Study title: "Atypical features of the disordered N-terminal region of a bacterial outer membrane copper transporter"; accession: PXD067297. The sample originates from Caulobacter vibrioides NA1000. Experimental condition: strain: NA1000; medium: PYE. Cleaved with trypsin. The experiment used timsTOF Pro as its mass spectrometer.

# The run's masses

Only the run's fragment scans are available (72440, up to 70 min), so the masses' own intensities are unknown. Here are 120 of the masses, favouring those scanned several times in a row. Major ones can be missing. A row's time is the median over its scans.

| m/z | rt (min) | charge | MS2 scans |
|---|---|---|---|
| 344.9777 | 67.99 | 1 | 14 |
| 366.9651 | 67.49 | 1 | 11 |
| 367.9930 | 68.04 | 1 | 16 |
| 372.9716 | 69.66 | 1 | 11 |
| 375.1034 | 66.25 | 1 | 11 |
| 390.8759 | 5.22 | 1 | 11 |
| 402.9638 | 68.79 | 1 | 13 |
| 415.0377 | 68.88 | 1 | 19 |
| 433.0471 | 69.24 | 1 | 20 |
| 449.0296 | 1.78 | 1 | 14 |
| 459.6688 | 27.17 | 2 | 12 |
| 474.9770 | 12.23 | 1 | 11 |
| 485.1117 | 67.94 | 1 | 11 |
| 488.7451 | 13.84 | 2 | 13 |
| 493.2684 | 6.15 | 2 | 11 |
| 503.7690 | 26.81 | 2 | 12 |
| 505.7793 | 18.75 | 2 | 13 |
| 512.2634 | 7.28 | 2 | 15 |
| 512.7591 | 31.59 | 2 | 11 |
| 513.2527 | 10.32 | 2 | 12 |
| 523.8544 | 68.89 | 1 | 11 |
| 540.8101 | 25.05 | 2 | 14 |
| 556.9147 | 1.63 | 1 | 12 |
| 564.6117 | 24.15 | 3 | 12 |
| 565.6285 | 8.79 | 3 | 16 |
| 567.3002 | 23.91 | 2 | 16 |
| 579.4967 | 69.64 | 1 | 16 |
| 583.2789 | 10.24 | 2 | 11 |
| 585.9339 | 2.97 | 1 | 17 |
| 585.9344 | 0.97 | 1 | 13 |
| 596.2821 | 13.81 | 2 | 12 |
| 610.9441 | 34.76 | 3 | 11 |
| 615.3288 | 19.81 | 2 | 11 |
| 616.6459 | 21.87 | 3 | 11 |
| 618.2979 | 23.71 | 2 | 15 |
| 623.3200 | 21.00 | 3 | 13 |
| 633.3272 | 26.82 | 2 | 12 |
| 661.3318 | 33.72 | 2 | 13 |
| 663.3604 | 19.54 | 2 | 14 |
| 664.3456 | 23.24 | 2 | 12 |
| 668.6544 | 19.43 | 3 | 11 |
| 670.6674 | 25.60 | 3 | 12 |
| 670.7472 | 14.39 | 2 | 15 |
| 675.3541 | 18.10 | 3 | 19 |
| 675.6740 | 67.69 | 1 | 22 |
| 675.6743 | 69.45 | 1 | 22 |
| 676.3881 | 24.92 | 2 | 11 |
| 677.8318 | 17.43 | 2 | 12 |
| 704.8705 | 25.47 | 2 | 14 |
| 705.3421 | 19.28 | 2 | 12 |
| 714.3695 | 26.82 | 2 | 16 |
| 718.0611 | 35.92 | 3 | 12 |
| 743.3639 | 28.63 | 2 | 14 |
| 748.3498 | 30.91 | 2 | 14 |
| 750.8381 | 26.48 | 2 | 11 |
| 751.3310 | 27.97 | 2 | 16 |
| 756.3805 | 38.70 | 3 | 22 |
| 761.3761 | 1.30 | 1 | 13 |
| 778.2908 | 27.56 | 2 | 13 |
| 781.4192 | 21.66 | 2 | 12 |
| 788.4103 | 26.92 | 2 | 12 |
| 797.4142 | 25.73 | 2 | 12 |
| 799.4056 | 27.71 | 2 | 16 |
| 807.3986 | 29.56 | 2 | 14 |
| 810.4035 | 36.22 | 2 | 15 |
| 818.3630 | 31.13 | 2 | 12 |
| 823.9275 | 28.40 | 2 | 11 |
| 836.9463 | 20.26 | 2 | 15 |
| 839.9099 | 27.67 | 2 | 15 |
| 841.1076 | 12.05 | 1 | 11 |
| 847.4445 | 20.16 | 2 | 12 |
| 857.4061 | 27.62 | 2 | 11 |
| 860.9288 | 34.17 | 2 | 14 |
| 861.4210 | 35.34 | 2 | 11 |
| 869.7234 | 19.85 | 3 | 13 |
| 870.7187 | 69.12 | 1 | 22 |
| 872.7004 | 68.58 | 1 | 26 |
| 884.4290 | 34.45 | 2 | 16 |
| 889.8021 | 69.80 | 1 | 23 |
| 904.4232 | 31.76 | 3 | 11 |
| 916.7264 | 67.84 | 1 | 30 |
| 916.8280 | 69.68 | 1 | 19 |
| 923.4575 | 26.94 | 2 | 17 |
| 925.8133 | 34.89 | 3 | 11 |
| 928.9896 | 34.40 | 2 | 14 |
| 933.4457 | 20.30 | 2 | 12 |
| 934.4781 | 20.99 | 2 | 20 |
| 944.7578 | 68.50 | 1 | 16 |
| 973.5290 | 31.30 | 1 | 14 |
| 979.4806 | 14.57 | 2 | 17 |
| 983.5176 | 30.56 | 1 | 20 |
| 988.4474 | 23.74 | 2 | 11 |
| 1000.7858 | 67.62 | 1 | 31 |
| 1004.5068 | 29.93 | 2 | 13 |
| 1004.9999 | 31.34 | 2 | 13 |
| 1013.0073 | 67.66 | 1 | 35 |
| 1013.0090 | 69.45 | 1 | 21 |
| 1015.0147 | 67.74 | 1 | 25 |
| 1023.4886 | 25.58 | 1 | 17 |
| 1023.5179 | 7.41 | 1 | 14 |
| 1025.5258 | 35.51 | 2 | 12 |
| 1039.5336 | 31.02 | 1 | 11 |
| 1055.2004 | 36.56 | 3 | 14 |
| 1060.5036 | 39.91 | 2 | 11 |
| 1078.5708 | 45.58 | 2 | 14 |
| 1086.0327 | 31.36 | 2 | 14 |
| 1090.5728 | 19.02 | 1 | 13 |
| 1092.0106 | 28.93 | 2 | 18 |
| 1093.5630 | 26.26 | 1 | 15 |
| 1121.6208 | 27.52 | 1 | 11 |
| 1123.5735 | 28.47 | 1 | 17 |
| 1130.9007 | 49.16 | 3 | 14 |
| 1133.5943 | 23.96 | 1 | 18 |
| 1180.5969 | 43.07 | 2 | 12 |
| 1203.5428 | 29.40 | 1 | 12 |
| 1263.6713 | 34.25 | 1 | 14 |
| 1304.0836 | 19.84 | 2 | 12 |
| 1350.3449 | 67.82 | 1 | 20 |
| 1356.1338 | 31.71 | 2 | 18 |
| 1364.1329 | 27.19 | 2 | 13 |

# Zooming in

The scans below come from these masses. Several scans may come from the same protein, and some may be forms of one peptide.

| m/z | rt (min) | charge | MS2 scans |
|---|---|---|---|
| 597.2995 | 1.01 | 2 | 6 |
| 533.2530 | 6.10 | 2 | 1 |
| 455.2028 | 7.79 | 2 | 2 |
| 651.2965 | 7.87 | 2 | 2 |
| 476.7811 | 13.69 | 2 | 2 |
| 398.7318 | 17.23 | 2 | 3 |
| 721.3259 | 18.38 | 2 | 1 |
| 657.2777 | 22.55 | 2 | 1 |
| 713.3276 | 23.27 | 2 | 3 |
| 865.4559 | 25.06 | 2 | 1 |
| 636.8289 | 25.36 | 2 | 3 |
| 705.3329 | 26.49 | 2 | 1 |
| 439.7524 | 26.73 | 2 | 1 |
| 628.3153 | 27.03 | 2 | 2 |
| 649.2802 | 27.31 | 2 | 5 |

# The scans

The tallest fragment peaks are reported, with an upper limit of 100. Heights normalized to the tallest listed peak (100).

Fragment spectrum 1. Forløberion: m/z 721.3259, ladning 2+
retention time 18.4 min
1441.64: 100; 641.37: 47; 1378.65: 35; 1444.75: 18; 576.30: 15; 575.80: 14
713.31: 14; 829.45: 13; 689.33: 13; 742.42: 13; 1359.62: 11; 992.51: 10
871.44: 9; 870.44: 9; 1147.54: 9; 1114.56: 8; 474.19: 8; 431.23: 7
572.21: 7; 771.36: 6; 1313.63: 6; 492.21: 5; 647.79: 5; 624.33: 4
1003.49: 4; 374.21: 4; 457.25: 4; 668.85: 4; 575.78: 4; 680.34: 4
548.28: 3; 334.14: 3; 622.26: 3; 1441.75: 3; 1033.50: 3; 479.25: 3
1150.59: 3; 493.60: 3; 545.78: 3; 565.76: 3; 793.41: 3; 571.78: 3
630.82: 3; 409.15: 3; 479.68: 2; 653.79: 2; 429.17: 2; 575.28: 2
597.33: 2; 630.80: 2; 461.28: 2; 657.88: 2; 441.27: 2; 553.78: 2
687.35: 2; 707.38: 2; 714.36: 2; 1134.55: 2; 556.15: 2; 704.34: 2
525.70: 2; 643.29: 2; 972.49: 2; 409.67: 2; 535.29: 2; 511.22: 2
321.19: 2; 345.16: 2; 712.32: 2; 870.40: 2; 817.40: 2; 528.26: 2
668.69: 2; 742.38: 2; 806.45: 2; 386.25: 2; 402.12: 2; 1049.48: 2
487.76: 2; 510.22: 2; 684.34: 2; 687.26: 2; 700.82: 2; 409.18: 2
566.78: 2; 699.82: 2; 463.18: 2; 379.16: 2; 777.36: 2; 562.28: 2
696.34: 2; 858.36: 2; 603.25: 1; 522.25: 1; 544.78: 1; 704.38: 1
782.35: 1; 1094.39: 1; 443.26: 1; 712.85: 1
Fragment assignments: {"461.28": "y4", "624.33": "y5", "771.36": "y6", "870.44": "y7", "1033.50": "y8", "1147.54": "y9", "647.79": "y10^2", "409.15": "b3", "572.21": "b4", "443.26": "y4-H2O", "565.76": "y9-NH3^2", "345.16": "b3-CH4SO", "689.33": "precursor-CH4SO^2", "712.32": "precursor-H2O^2", "1441.64": "precursor", "871.44": "y7 iso1"}
Likeliest peptide: FM[+15.9949]NYVM[+15.9949]YEGKK
Estimated probability: 0.90

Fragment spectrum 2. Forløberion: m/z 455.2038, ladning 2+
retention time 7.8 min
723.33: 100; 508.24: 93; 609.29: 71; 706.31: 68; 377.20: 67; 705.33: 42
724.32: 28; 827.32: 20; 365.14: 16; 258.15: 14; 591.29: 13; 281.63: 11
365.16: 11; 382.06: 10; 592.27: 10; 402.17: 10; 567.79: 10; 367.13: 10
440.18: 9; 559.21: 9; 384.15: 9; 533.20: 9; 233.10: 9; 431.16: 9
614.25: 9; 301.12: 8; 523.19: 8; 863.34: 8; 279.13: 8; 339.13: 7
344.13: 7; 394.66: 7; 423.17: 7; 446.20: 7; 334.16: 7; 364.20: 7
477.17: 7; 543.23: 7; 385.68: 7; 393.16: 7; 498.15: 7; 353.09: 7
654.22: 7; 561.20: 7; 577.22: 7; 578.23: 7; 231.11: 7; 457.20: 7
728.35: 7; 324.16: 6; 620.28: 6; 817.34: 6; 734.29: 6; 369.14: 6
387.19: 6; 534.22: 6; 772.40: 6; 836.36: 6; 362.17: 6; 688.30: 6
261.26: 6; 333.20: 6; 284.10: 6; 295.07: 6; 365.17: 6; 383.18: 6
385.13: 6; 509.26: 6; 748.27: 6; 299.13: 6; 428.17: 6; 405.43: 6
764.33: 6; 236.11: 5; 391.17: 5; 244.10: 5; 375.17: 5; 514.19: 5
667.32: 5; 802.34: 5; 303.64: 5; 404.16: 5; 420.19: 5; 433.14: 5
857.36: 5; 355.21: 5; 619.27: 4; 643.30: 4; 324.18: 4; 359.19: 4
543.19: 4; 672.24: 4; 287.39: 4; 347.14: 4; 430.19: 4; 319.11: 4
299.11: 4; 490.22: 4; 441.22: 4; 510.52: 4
Fragment assignments: {"377.20": "y3", "508.24": "y4", "609.29": "y5", "723.33": "y6", "362.17": "y6^2", "301.12": "b3", "402.17": "b4", "533.20": "b5", "258.15": "y2-H2O", "359.19": "y3-H2O", "490.22": "y4-H2O", "592.27": "y5-NH3", "705.33": "y6-H2O", "706.31": "y6-NH3", "384.15": "b4-H2O", "446.20": "precursor-H2O^2", "347.14": "NTM internal"}
Likeliest peptide: GENTMTEK
Estimated probability: 0.90

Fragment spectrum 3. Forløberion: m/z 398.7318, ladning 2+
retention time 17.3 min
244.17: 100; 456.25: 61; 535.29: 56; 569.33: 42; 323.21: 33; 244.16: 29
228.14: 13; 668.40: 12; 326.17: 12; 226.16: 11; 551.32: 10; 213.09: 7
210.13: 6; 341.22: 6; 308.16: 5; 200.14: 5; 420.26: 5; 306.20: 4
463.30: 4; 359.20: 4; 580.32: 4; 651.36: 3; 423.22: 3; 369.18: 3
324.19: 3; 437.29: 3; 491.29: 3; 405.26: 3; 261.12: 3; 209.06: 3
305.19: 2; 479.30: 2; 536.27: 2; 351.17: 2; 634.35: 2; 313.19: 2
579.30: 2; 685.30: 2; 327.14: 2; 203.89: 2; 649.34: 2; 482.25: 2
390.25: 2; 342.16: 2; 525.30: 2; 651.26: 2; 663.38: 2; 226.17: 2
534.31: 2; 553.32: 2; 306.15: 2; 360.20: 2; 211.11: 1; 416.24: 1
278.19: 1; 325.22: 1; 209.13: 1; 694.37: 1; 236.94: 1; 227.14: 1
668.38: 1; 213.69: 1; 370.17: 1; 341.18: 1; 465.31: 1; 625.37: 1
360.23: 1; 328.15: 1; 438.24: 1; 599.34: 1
Fragment assignments: {"244.17": "y2", "456.25": "y4", "569.33": "y5", "668.40": "y6", "228.14": "b2", "341.22": "b3", "226.16": "y2-H2O", "227.14": "y2-NH3", "341.18": "y3-H2O", "342.16": "y3-NH3", "438.24": "y4-H2O", "551.32": "y5-H2O", "651.36": "y6-NH3", "210.13": "b2-H2O", "211.11": "b2-NH3", "323.21": "b3-H2O", "324.19": "b3-NH3", "420.26": "b4-H2O", "535.29": "b5-H2O", "536.27": "b5-NH3", "200.14": "a2", "326.17": "LPD internal"}
Likeliest peptide: QVLPDPK
Estimated probability: 0.95

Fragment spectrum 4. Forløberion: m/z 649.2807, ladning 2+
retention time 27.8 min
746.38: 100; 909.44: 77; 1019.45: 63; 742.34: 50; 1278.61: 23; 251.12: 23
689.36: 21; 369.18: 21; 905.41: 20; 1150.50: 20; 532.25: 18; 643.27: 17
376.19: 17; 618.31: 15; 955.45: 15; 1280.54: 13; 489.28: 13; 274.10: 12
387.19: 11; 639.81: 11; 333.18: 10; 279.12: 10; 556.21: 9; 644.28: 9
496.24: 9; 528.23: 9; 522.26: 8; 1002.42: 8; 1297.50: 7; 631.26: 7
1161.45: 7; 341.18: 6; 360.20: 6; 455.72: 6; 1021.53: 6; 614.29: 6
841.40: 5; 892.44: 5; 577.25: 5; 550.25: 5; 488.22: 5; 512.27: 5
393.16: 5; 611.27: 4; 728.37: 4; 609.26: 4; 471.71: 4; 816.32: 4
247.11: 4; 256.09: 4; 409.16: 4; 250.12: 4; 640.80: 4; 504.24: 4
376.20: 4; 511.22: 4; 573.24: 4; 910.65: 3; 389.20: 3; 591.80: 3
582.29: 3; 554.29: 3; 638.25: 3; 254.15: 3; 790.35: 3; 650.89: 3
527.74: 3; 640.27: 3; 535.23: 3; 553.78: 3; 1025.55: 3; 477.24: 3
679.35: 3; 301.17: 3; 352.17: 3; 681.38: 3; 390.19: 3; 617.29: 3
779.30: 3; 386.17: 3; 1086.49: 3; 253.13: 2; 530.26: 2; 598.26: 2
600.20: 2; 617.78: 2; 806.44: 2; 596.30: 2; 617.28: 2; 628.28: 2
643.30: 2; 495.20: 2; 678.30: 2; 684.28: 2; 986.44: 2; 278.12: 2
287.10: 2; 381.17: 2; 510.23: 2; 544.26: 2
Fragment assignments: {"333.18": "y3", "496.24": "y4", "643.27": "y5", "742.34": "y6", "905.41": "y7", "1019.45": "y8", "510.23": "y8^2", "1150.50": "y9", "279.12": "b2", "393.16": "b3", "556.21": "b4", "955.45": "y8-CH4SO", "1002.42": "y8-NH3", "1086.49": "y9-CH4SO", "251.12": "a2", "528.23": "a4", "640.27": "precursor-H2O^2", "409.16": "MNY internal", "573.24": "YVM[+15.9949]Y internal"}
Likeliest peptide: FMNYVM[+15.9949]YEGK
Estimated probability: 0.99

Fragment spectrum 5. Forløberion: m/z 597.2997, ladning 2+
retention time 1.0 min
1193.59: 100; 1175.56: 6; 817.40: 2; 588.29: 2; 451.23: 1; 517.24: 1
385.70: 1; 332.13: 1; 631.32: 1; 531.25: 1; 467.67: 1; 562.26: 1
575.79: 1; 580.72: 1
Fragment assignments: {"817.40": "b7", "588.29": "precursor-H2O^2", "1193.59": "precursor"}
Likeliest peptide: KRGENTMTEK
Estimated probability: 0.60

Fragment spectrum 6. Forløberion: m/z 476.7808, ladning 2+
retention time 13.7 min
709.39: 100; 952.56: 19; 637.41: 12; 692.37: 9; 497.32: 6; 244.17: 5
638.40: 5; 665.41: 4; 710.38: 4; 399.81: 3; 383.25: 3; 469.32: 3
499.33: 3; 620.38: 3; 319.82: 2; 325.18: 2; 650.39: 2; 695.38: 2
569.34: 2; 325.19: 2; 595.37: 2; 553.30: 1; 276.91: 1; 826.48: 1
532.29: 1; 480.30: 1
Compared with scan 3, the neutral mass is about 156.10 Da heavier. Shared peaks include scan 3's y2 and y5. Moved by the same mass: that scan's b3 to 497.32 (b4 here).
Fragment assignments: {"244.17": "y2", "569.34": "y5", "497.32": "b4", "709.39": "b6", "650.39": "y6-H2O", "480.30": "b4-NH3", "692.37": "b6-NH3", "469.32": "a4", "952.56": "precursor"}
Likeliest peptide: RQVLPDPK
Estimated probability: 0.85

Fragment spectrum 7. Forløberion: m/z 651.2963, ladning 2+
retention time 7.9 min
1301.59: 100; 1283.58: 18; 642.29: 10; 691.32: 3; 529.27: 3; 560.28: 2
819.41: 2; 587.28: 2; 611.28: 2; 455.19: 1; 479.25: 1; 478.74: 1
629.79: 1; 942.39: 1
Fragment assignments: {"560.28": "y5", "691.32": "y6", "819.41": "y7", "478.74": "y8^2", "529.27": "y9^2", "611.28": "b5", "942.39": "b8", "642.29": "precursor-H2O^2", "1301.59": "precursor", "479.25": "y8^2 iso1"}
Likeliest peptide: EDTHKMAEANR
Estimated probability: 0.99

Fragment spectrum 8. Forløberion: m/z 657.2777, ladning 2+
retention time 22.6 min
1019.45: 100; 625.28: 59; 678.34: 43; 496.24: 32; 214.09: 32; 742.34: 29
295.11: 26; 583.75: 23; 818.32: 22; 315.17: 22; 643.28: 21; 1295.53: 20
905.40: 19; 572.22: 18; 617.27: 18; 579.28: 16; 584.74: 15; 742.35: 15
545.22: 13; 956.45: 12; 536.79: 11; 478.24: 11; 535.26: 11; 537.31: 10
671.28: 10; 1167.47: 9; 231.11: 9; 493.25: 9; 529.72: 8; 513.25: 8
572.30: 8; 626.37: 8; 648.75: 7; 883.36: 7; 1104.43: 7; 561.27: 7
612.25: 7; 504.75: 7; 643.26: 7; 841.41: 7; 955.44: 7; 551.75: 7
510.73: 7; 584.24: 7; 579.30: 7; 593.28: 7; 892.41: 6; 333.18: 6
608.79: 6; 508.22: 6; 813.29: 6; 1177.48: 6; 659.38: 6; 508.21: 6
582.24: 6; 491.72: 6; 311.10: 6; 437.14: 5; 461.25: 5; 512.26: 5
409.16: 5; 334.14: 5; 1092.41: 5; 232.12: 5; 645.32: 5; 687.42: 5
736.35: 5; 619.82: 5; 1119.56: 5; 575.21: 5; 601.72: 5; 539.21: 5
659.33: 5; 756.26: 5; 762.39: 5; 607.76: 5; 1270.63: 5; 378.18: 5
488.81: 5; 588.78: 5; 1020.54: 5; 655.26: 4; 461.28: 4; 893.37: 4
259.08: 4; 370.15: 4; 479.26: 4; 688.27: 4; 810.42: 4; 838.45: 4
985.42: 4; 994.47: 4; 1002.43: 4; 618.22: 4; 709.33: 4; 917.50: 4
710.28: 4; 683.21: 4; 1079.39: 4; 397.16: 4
Compared with scan 4, this peptide measures about 15.99 Da heavier. Shared peaks include that scan's y3, y4, y5, y6, y7 and y8. Moved by the same mass: scan 4's b2 to 295.11, b3 to 409.16, b4 to 572.22.
Fragment assignments: {"333.18": "y3", "496.24": "y4", "643.28": "y5", "742.34": "y6", "905.40": "y7", "1019.45": "y8", "583.75": "y9^2", "295.11": "b2", "409.16": "b3", "572.22": "b4", "671.28": "b5", "818.32": "b6", "315.17": "y3-H2O", "579.28": "y5-CH4SO", "678.34": "y6-CH4SO", "1002.43": "y8-NH3", "551.75": "y9-CH4SO^2", "231.11": "b2-CH4SO", "1092.41": "b8-H2O", "625.28": "precursor-CH4SO^2"}
Likeliest peptide: FM[+15.9949]NYVM[+15.9949]YEGK
Estimated probability: 0.99

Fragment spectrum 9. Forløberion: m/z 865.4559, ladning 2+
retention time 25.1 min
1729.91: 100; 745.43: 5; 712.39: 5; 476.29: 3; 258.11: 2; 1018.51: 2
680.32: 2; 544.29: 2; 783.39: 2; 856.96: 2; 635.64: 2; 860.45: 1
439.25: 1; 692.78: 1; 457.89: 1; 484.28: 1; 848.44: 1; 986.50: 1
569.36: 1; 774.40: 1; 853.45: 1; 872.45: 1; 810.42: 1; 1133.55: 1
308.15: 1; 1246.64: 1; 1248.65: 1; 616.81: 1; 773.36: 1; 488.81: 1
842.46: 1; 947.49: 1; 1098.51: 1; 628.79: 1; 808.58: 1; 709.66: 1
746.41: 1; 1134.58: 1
Fragment assignments: {"745.43": "y7", "860.45": "y8", "947.49": "y9", "1133.55": "y11", "1246.64": "y12", "484.28": "b5", "712.39": "b7", "842.46": "y8-H2O", "783.39": "b16-H2O^2", "856.96": "precursor-NH3^2", "1729.91": "precursor"}
Likeliest peptide: LAGELLDASN[+0.9840]NRGTAVK
Estimated probability: 0.65
Competing matches: LAGELLDASNN[+0.9840]RGTAVK [0.05]; LAGELLDASNNR[+0.9840]GTAVK [0.05]

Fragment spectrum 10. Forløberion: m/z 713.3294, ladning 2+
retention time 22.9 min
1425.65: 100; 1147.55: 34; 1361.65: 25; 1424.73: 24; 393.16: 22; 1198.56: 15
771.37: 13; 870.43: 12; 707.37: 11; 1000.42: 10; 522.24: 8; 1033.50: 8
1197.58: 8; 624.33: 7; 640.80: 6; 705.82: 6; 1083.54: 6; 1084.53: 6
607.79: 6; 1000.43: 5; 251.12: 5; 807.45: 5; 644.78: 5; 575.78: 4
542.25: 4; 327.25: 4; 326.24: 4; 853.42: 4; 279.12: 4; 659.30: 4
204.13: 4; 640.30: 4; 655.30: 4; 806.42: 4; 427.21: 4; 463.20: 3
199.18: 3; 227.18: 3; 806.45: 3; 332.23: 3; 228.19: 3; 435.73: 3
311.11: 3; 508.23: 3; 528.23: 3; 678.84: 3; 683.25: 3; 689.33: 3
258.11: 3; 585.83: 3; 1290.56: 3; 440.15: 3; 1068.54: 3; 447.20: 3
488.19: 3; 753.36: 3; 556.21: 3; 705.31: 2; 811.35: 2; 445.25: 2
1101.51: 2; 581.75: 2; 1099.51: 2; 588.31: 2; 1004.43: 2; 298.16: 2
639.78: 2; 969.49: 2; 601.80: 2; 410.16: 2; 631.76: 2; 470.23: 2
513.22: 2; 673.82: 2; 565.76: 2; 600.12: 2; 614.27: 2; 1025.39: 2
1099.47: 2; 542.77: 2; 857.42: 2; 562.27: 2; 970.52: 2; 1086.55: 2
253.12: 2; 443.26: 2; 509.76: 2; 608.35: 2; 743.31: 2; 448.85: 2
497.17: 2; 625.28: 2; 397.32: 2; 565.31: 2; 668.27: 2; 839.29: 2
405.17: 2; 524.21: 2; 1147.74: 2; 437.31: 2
Relative to scan 1, the neutral mass is about 15.99 Da lighter. The peaks in common include that scan's y5, y6, y7, y8 and y9. Moved by the same mass, divided by the ion's charge: that scan's b3 to 393.16, b4 to 556.21, y10^2 to 639.78.
Fragment assignments: {"332.23": "y3", "624.33": "y5", "771.37": "y6", "870.43": "y7", "435.73": "y7^2", "1033.50": "y8", "1147.55": "y9", "639.78": "y10^2", "279.12": "b2", "393.16": "b3", "556.21": "b4", "655.30": "b5", "443.26": "y4-H2O", "707.37": "y6-CH4SO", "753.36": "y6-H2O", "853.42": "y7-NH3", "427.21": "y7-NH3^2", "1083.54": "y9-CH4SO", "565.76": "y9-NH3^2", "631.76": "b10-NH3^2", "251.12": "a2", "1425.65": "precursor", "440.15": "M[+15.9949]YE internal", "497.17": "M[+15.9949]YEG internal"}
Likeliest peptide: FMNYVM[+15.9949]YEGKK
Estimated probability: 0.99

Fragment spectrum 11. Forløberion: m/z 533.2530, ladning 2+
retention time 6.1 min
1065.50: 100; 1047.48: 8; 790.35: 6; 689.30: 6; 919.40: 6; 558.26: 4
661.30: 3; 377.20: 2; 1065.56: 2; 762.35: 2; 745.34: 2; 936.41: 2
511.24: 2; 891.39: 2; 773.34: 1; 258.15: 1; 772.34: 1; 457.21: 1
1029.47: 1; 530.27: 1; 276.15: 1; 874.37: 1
Relative to scan 2, the neutral mass is about 156.10 Da heavier. The peaks in common include scan 2's y3. Moved by the same mass: that scan's b3 to 457.21 (b4 here), b4 to 558.26 (b5 here), b5 to 689.30 (b6 here).
Fragment assignments: {"276.15": "y2", "377.20": "y3", "457.21": "b4", "558.26": "b5", "689.30": "b6", "790.35": "b7", "919.40": "b8", "258.15": "y2-H2O", "891.39": "y8-H2O", "772.34": "b7-H2O", "530.27": "a5", "661.30": "a6", "762.35": "a7", "1065.50": "precursor"}
Likeliest peptide: RGENTMTEK
Estimated probability: 0.99

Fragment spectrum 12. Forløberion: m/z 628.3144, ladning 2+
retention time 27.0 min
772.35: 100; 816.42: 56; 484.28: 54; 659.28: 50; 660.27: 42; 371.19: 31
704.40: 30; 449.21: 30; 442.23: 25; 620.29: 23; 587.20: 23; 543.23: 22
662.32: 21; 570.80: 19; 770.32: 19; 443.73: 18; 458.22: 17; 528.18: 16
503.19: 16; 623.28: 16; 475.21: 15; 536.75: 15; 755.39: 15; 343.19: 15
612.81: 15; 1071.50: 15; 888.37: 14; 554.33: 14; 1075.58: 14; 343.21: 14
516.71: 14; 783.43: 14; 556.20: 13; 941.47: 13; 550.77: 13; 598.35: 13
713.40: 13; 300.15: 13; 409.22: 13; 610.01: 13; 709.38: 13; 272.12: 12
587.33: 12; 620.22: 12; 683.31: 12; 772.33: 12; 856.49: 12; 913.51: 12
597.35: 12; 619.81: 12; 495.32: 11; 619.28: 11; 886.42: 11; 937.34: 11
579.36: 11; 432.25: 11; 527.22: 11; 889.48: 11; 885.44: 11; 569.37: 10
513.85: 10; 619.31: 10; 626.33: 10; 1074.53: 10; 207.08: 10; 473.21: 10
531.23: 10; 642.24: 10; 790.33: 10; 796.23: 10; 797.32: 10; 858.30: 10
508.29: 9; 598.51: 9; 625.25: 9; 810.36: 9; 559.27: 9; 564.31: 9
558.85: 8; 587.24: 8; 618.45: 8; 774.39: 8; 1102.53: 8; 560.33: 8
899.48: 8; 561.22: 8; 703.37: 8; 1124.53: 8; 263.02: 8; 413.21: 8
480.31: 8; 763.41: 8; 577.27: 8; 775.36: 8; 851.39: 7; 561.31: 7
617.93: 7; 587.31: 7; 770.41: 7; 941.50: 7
Fragment assignments: {"473.21": "y4", "659.28": "y6", "772.35": "y7", "885.44": "y8", "1071.50": "y10", "371.19": "b4", "484.28": "b5", "597.35": "b6", "783.43": "b8", "527.22": "y5-NH3", "642.24": "y6-NH3", "1124.53": "y11-H2O", "579.36": "b6-H2O", "619.31": "precursor-H2O^2", "619.81": "precursor-NH3^2", "300.15": "GEL internal"}
Likeliest peptide: LAGELLDASN[-17.0265]NR
Estimated probability: 0.20
Competing matches: LAGELLDASNN[-17.0265]R [0.20]

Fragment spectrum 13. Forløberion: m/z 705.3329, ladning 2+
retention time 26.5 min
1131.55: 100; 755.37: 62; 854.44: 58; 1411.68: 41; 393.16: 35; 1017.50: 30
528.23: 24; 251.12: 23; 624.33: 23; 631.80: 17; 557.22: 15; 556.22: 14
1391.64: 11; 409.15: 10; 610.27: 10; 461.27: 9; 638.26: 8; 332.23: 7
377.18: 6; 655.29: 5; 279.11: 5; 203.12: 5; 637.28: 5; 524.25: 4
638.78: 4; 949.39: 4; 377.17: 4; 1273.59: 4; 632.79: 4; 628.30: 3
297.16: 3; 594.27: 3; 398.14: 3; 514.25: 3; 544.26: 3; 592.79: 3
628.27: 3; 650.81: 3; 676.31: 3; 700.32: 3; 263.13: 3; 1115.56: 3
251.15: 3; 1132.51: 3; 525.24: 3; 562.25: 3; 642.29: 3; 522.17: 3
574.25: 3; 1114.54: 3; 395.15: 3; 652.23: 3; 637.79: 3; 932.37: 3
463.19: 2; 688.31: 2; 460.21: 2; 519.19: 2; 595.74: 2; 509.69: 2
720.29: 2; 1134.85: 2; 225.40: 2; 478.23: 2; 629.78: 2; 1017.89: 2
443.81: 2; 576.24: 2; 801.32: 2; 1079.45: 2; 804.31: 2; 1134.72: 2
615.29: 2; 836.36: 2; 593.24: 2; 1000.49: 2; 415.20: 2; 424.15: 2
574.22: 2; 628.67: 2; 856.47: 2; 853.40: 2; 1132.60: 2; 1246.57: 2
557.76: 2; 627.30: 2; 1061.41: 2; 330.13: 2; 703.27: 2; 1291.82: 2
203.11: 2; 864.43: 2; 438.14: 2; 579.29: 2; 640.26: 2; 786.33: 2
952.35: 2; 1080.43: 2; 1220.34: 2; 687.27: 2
Relative to scan 10, this peptide measures about 15.99 Da lighter. Recurring here: scan 10's b2, b3, b4, b5, y3 and y5. Moved by the same mass, divided by the ion's charge: scan 10's y6 to 755.37, y7 to 854.44, y8 to 1017.50, y9 to 1131.55, y10^2 to 631.80.
Fragment assignments: {"332.23": "y3", "461.27": "y4", "624.33": "y5", "755.37": "y6", "854.44": "y7", "1017.50": "y8", "1131.55": "y9", "631.80": "y10^2", "279.11": "b2", "393.16": "b3", "556.22": "b4", "655.29": "b5", "786.33": "b6", "949.39": "b7", "1000.49": "y8-NH3", "1114.54": "y9-NH3", "557.76": "y9-NH3^2", "637.28": "b5-H2O", "638.26": "b5-NH3", "932.37": "b7-NH3", "1061.41": "b8-NH3", "251.12": "a2", "528.23": "a4", "377.18": "NYV internal", "409.15": "MNY internal", "424.15": "MYE internal", "478.23": "YEGK internal"}
Likeliest peptide: FMNYVMYEGKK
Estimated probability: 0.99

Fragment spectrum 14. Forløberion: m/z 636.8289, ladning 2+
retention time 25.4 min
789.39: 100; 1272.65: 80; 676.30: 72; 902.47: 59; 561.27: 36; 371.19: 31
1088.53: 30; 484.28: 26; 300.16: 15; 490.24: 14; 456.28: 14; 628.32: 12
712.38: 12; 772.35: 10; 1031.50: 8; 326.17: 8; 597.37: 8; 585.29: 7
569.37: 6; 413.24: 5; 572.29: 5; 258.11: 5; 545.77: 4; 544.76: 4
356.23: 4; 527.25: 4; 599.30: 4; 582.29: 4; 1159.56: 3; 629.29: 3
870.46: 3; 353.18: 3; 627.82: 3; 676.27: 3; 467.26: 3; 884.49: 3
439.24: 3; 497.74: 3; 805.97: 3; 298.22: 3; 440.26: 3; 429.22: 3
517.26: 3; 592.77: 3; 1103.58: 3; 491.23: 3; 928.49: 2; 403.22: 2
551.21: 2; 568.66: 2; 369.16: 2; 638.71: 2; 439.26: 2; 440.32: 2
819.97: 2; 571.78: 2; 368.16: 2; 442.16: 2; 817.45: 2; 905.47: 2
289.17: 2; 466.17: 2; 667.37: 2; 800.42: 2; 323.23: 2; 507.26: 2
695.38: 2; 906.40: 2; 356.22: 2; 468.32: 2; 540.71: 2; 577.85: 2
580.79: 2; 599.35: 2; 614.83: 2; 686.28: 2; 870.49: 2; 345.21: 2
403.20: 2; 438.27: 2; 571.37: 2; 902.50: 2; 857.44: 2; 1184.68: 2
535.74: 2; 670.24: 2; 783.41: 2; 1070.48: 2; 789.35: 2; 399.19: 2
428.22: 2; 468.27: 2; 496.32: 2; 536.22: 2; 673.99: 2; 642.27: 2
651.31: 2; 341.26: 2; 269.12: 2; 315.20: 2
Fragment assignments: {"289.17": "y2", "403.20": "y3", "490.24": "y4", "561.27": "y5", "676.30": "y6", "789.39": "y7", "902.47": "y8", "1031.50": "y9", "1088.53": "y10", "544.76": "y10^2", "1159.56": "y11", "371.19": "b4", "484.28": "b5", "597.37": "b6", "712.38": "b7", "783.41": "b8", "870.46": "b9", "772.35": "y7-NH3", "507.26": "y9-H2O^2", "571.78": "y11-NH3^2", "353.18": "b4-H2O", "456.28": "a5", "627.82": "precursor-H2O^2", "628.32": "precursor-NH3^2", "1272.65": "precursor", "300.16": "GEL internal", "356.22": "ELL internal", "413.24": "GELL internal"}
Likeliest peptide: LAGELLDASNNR
Estimated probability: 0.99

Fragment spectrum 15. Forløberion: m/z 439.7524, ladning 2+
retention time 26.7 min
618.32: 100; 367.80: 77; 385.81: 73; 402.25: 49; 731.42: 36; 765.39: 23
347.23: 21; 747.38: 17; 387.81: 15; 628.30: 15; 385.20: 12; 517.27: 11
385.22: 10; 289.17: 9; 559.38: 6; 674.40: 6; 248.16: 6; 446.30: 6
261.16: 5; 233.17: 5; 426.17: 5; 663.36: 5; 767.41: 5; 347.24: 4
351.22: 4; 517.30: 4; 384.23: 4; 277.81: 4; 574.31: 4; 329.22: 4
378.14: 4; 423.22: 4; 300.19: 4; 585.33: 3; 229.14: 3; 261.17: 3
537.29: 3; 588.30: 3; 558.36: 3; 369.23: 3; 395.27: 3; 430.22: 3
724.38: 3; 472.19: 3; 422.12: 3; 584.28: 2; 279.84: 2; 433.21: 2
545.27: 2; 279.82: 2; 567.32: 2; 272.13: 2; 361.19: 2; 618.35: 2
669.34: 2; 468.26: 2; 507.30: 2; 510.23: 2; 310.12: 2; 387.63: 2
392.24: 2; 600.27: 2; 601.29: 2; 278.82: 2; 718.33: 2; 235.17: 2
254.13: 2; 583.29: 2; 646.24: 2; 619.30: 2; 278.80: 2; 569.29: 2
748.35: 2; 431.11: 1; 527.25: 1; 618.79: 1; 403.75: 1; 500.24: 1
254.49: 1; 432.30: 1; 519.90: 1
Fragment assignments: {"248.16": "y2", "347.23": "y3", "446.30": "y4", "559.38": "y5", "674.40": "y6", "731.42": "y7", "433.21": "b4", "329.22": "y3-H2O"}
Likeliest peptide: FGDLVVTK
Estimated probability: 0.90

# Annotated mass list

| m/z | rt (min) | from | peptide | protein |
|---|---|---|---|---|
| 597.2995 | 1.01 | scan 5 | KRGENTMTEK (uncertain) | rpsG, if the peptide is right |
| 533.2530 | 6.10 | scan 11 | RGENTMTEK | rpsG |
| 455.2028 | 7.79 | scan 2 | GENTMTEK | rpsG |
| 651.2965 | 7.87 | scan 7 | EDTHKMAEANR | rpsG |
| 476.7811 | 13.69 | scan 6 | RQVLPDPK | rpsG |
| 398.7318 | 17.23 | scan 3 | QVLPDPK | rpsG |
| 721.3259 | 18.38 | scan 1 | FM[+15.9949]NYVM[+15.9949]YEGKK | rpsG |
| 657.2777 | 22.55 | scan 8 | FM[+15.9949]NYVM[+15.9949]YEGK | rpsG |
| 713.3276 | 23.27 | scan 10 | FMNYVM[+15.9949]YEGKK | rpsG |
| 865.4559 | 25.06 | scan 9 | LAGELLDASN[+0.9840]NRGTAVK (uncertain) | rpsG, if the peptide is right |
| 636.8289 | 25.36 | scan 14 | LAGELLDASNNR | rpsG |
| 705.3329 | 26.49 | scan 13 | FMNYVMYEGKK | rpsG |
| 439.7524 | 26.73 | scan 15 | FGDLVVTK | rpsG |
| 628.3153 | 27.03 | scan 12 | LAGELLDASN[-17.0265]NR (only a guess) | rpsG, if the peptide is right |
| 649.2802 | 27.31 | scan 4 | FMNYVM[+15.9949]YEGK | rpsG |

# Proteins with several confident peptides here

- Scans 1, 2, 3, 4, 6, 7, 8, 10, 11, 13, 14 and 15: 9 peptides of Small ribosomal subunit protein uS7 (rpsG, B8H415). These scans cover residues 10-36, 112-132 and 140-150 of its 157 residues. Scans 5, 9 and 12 may belong here too.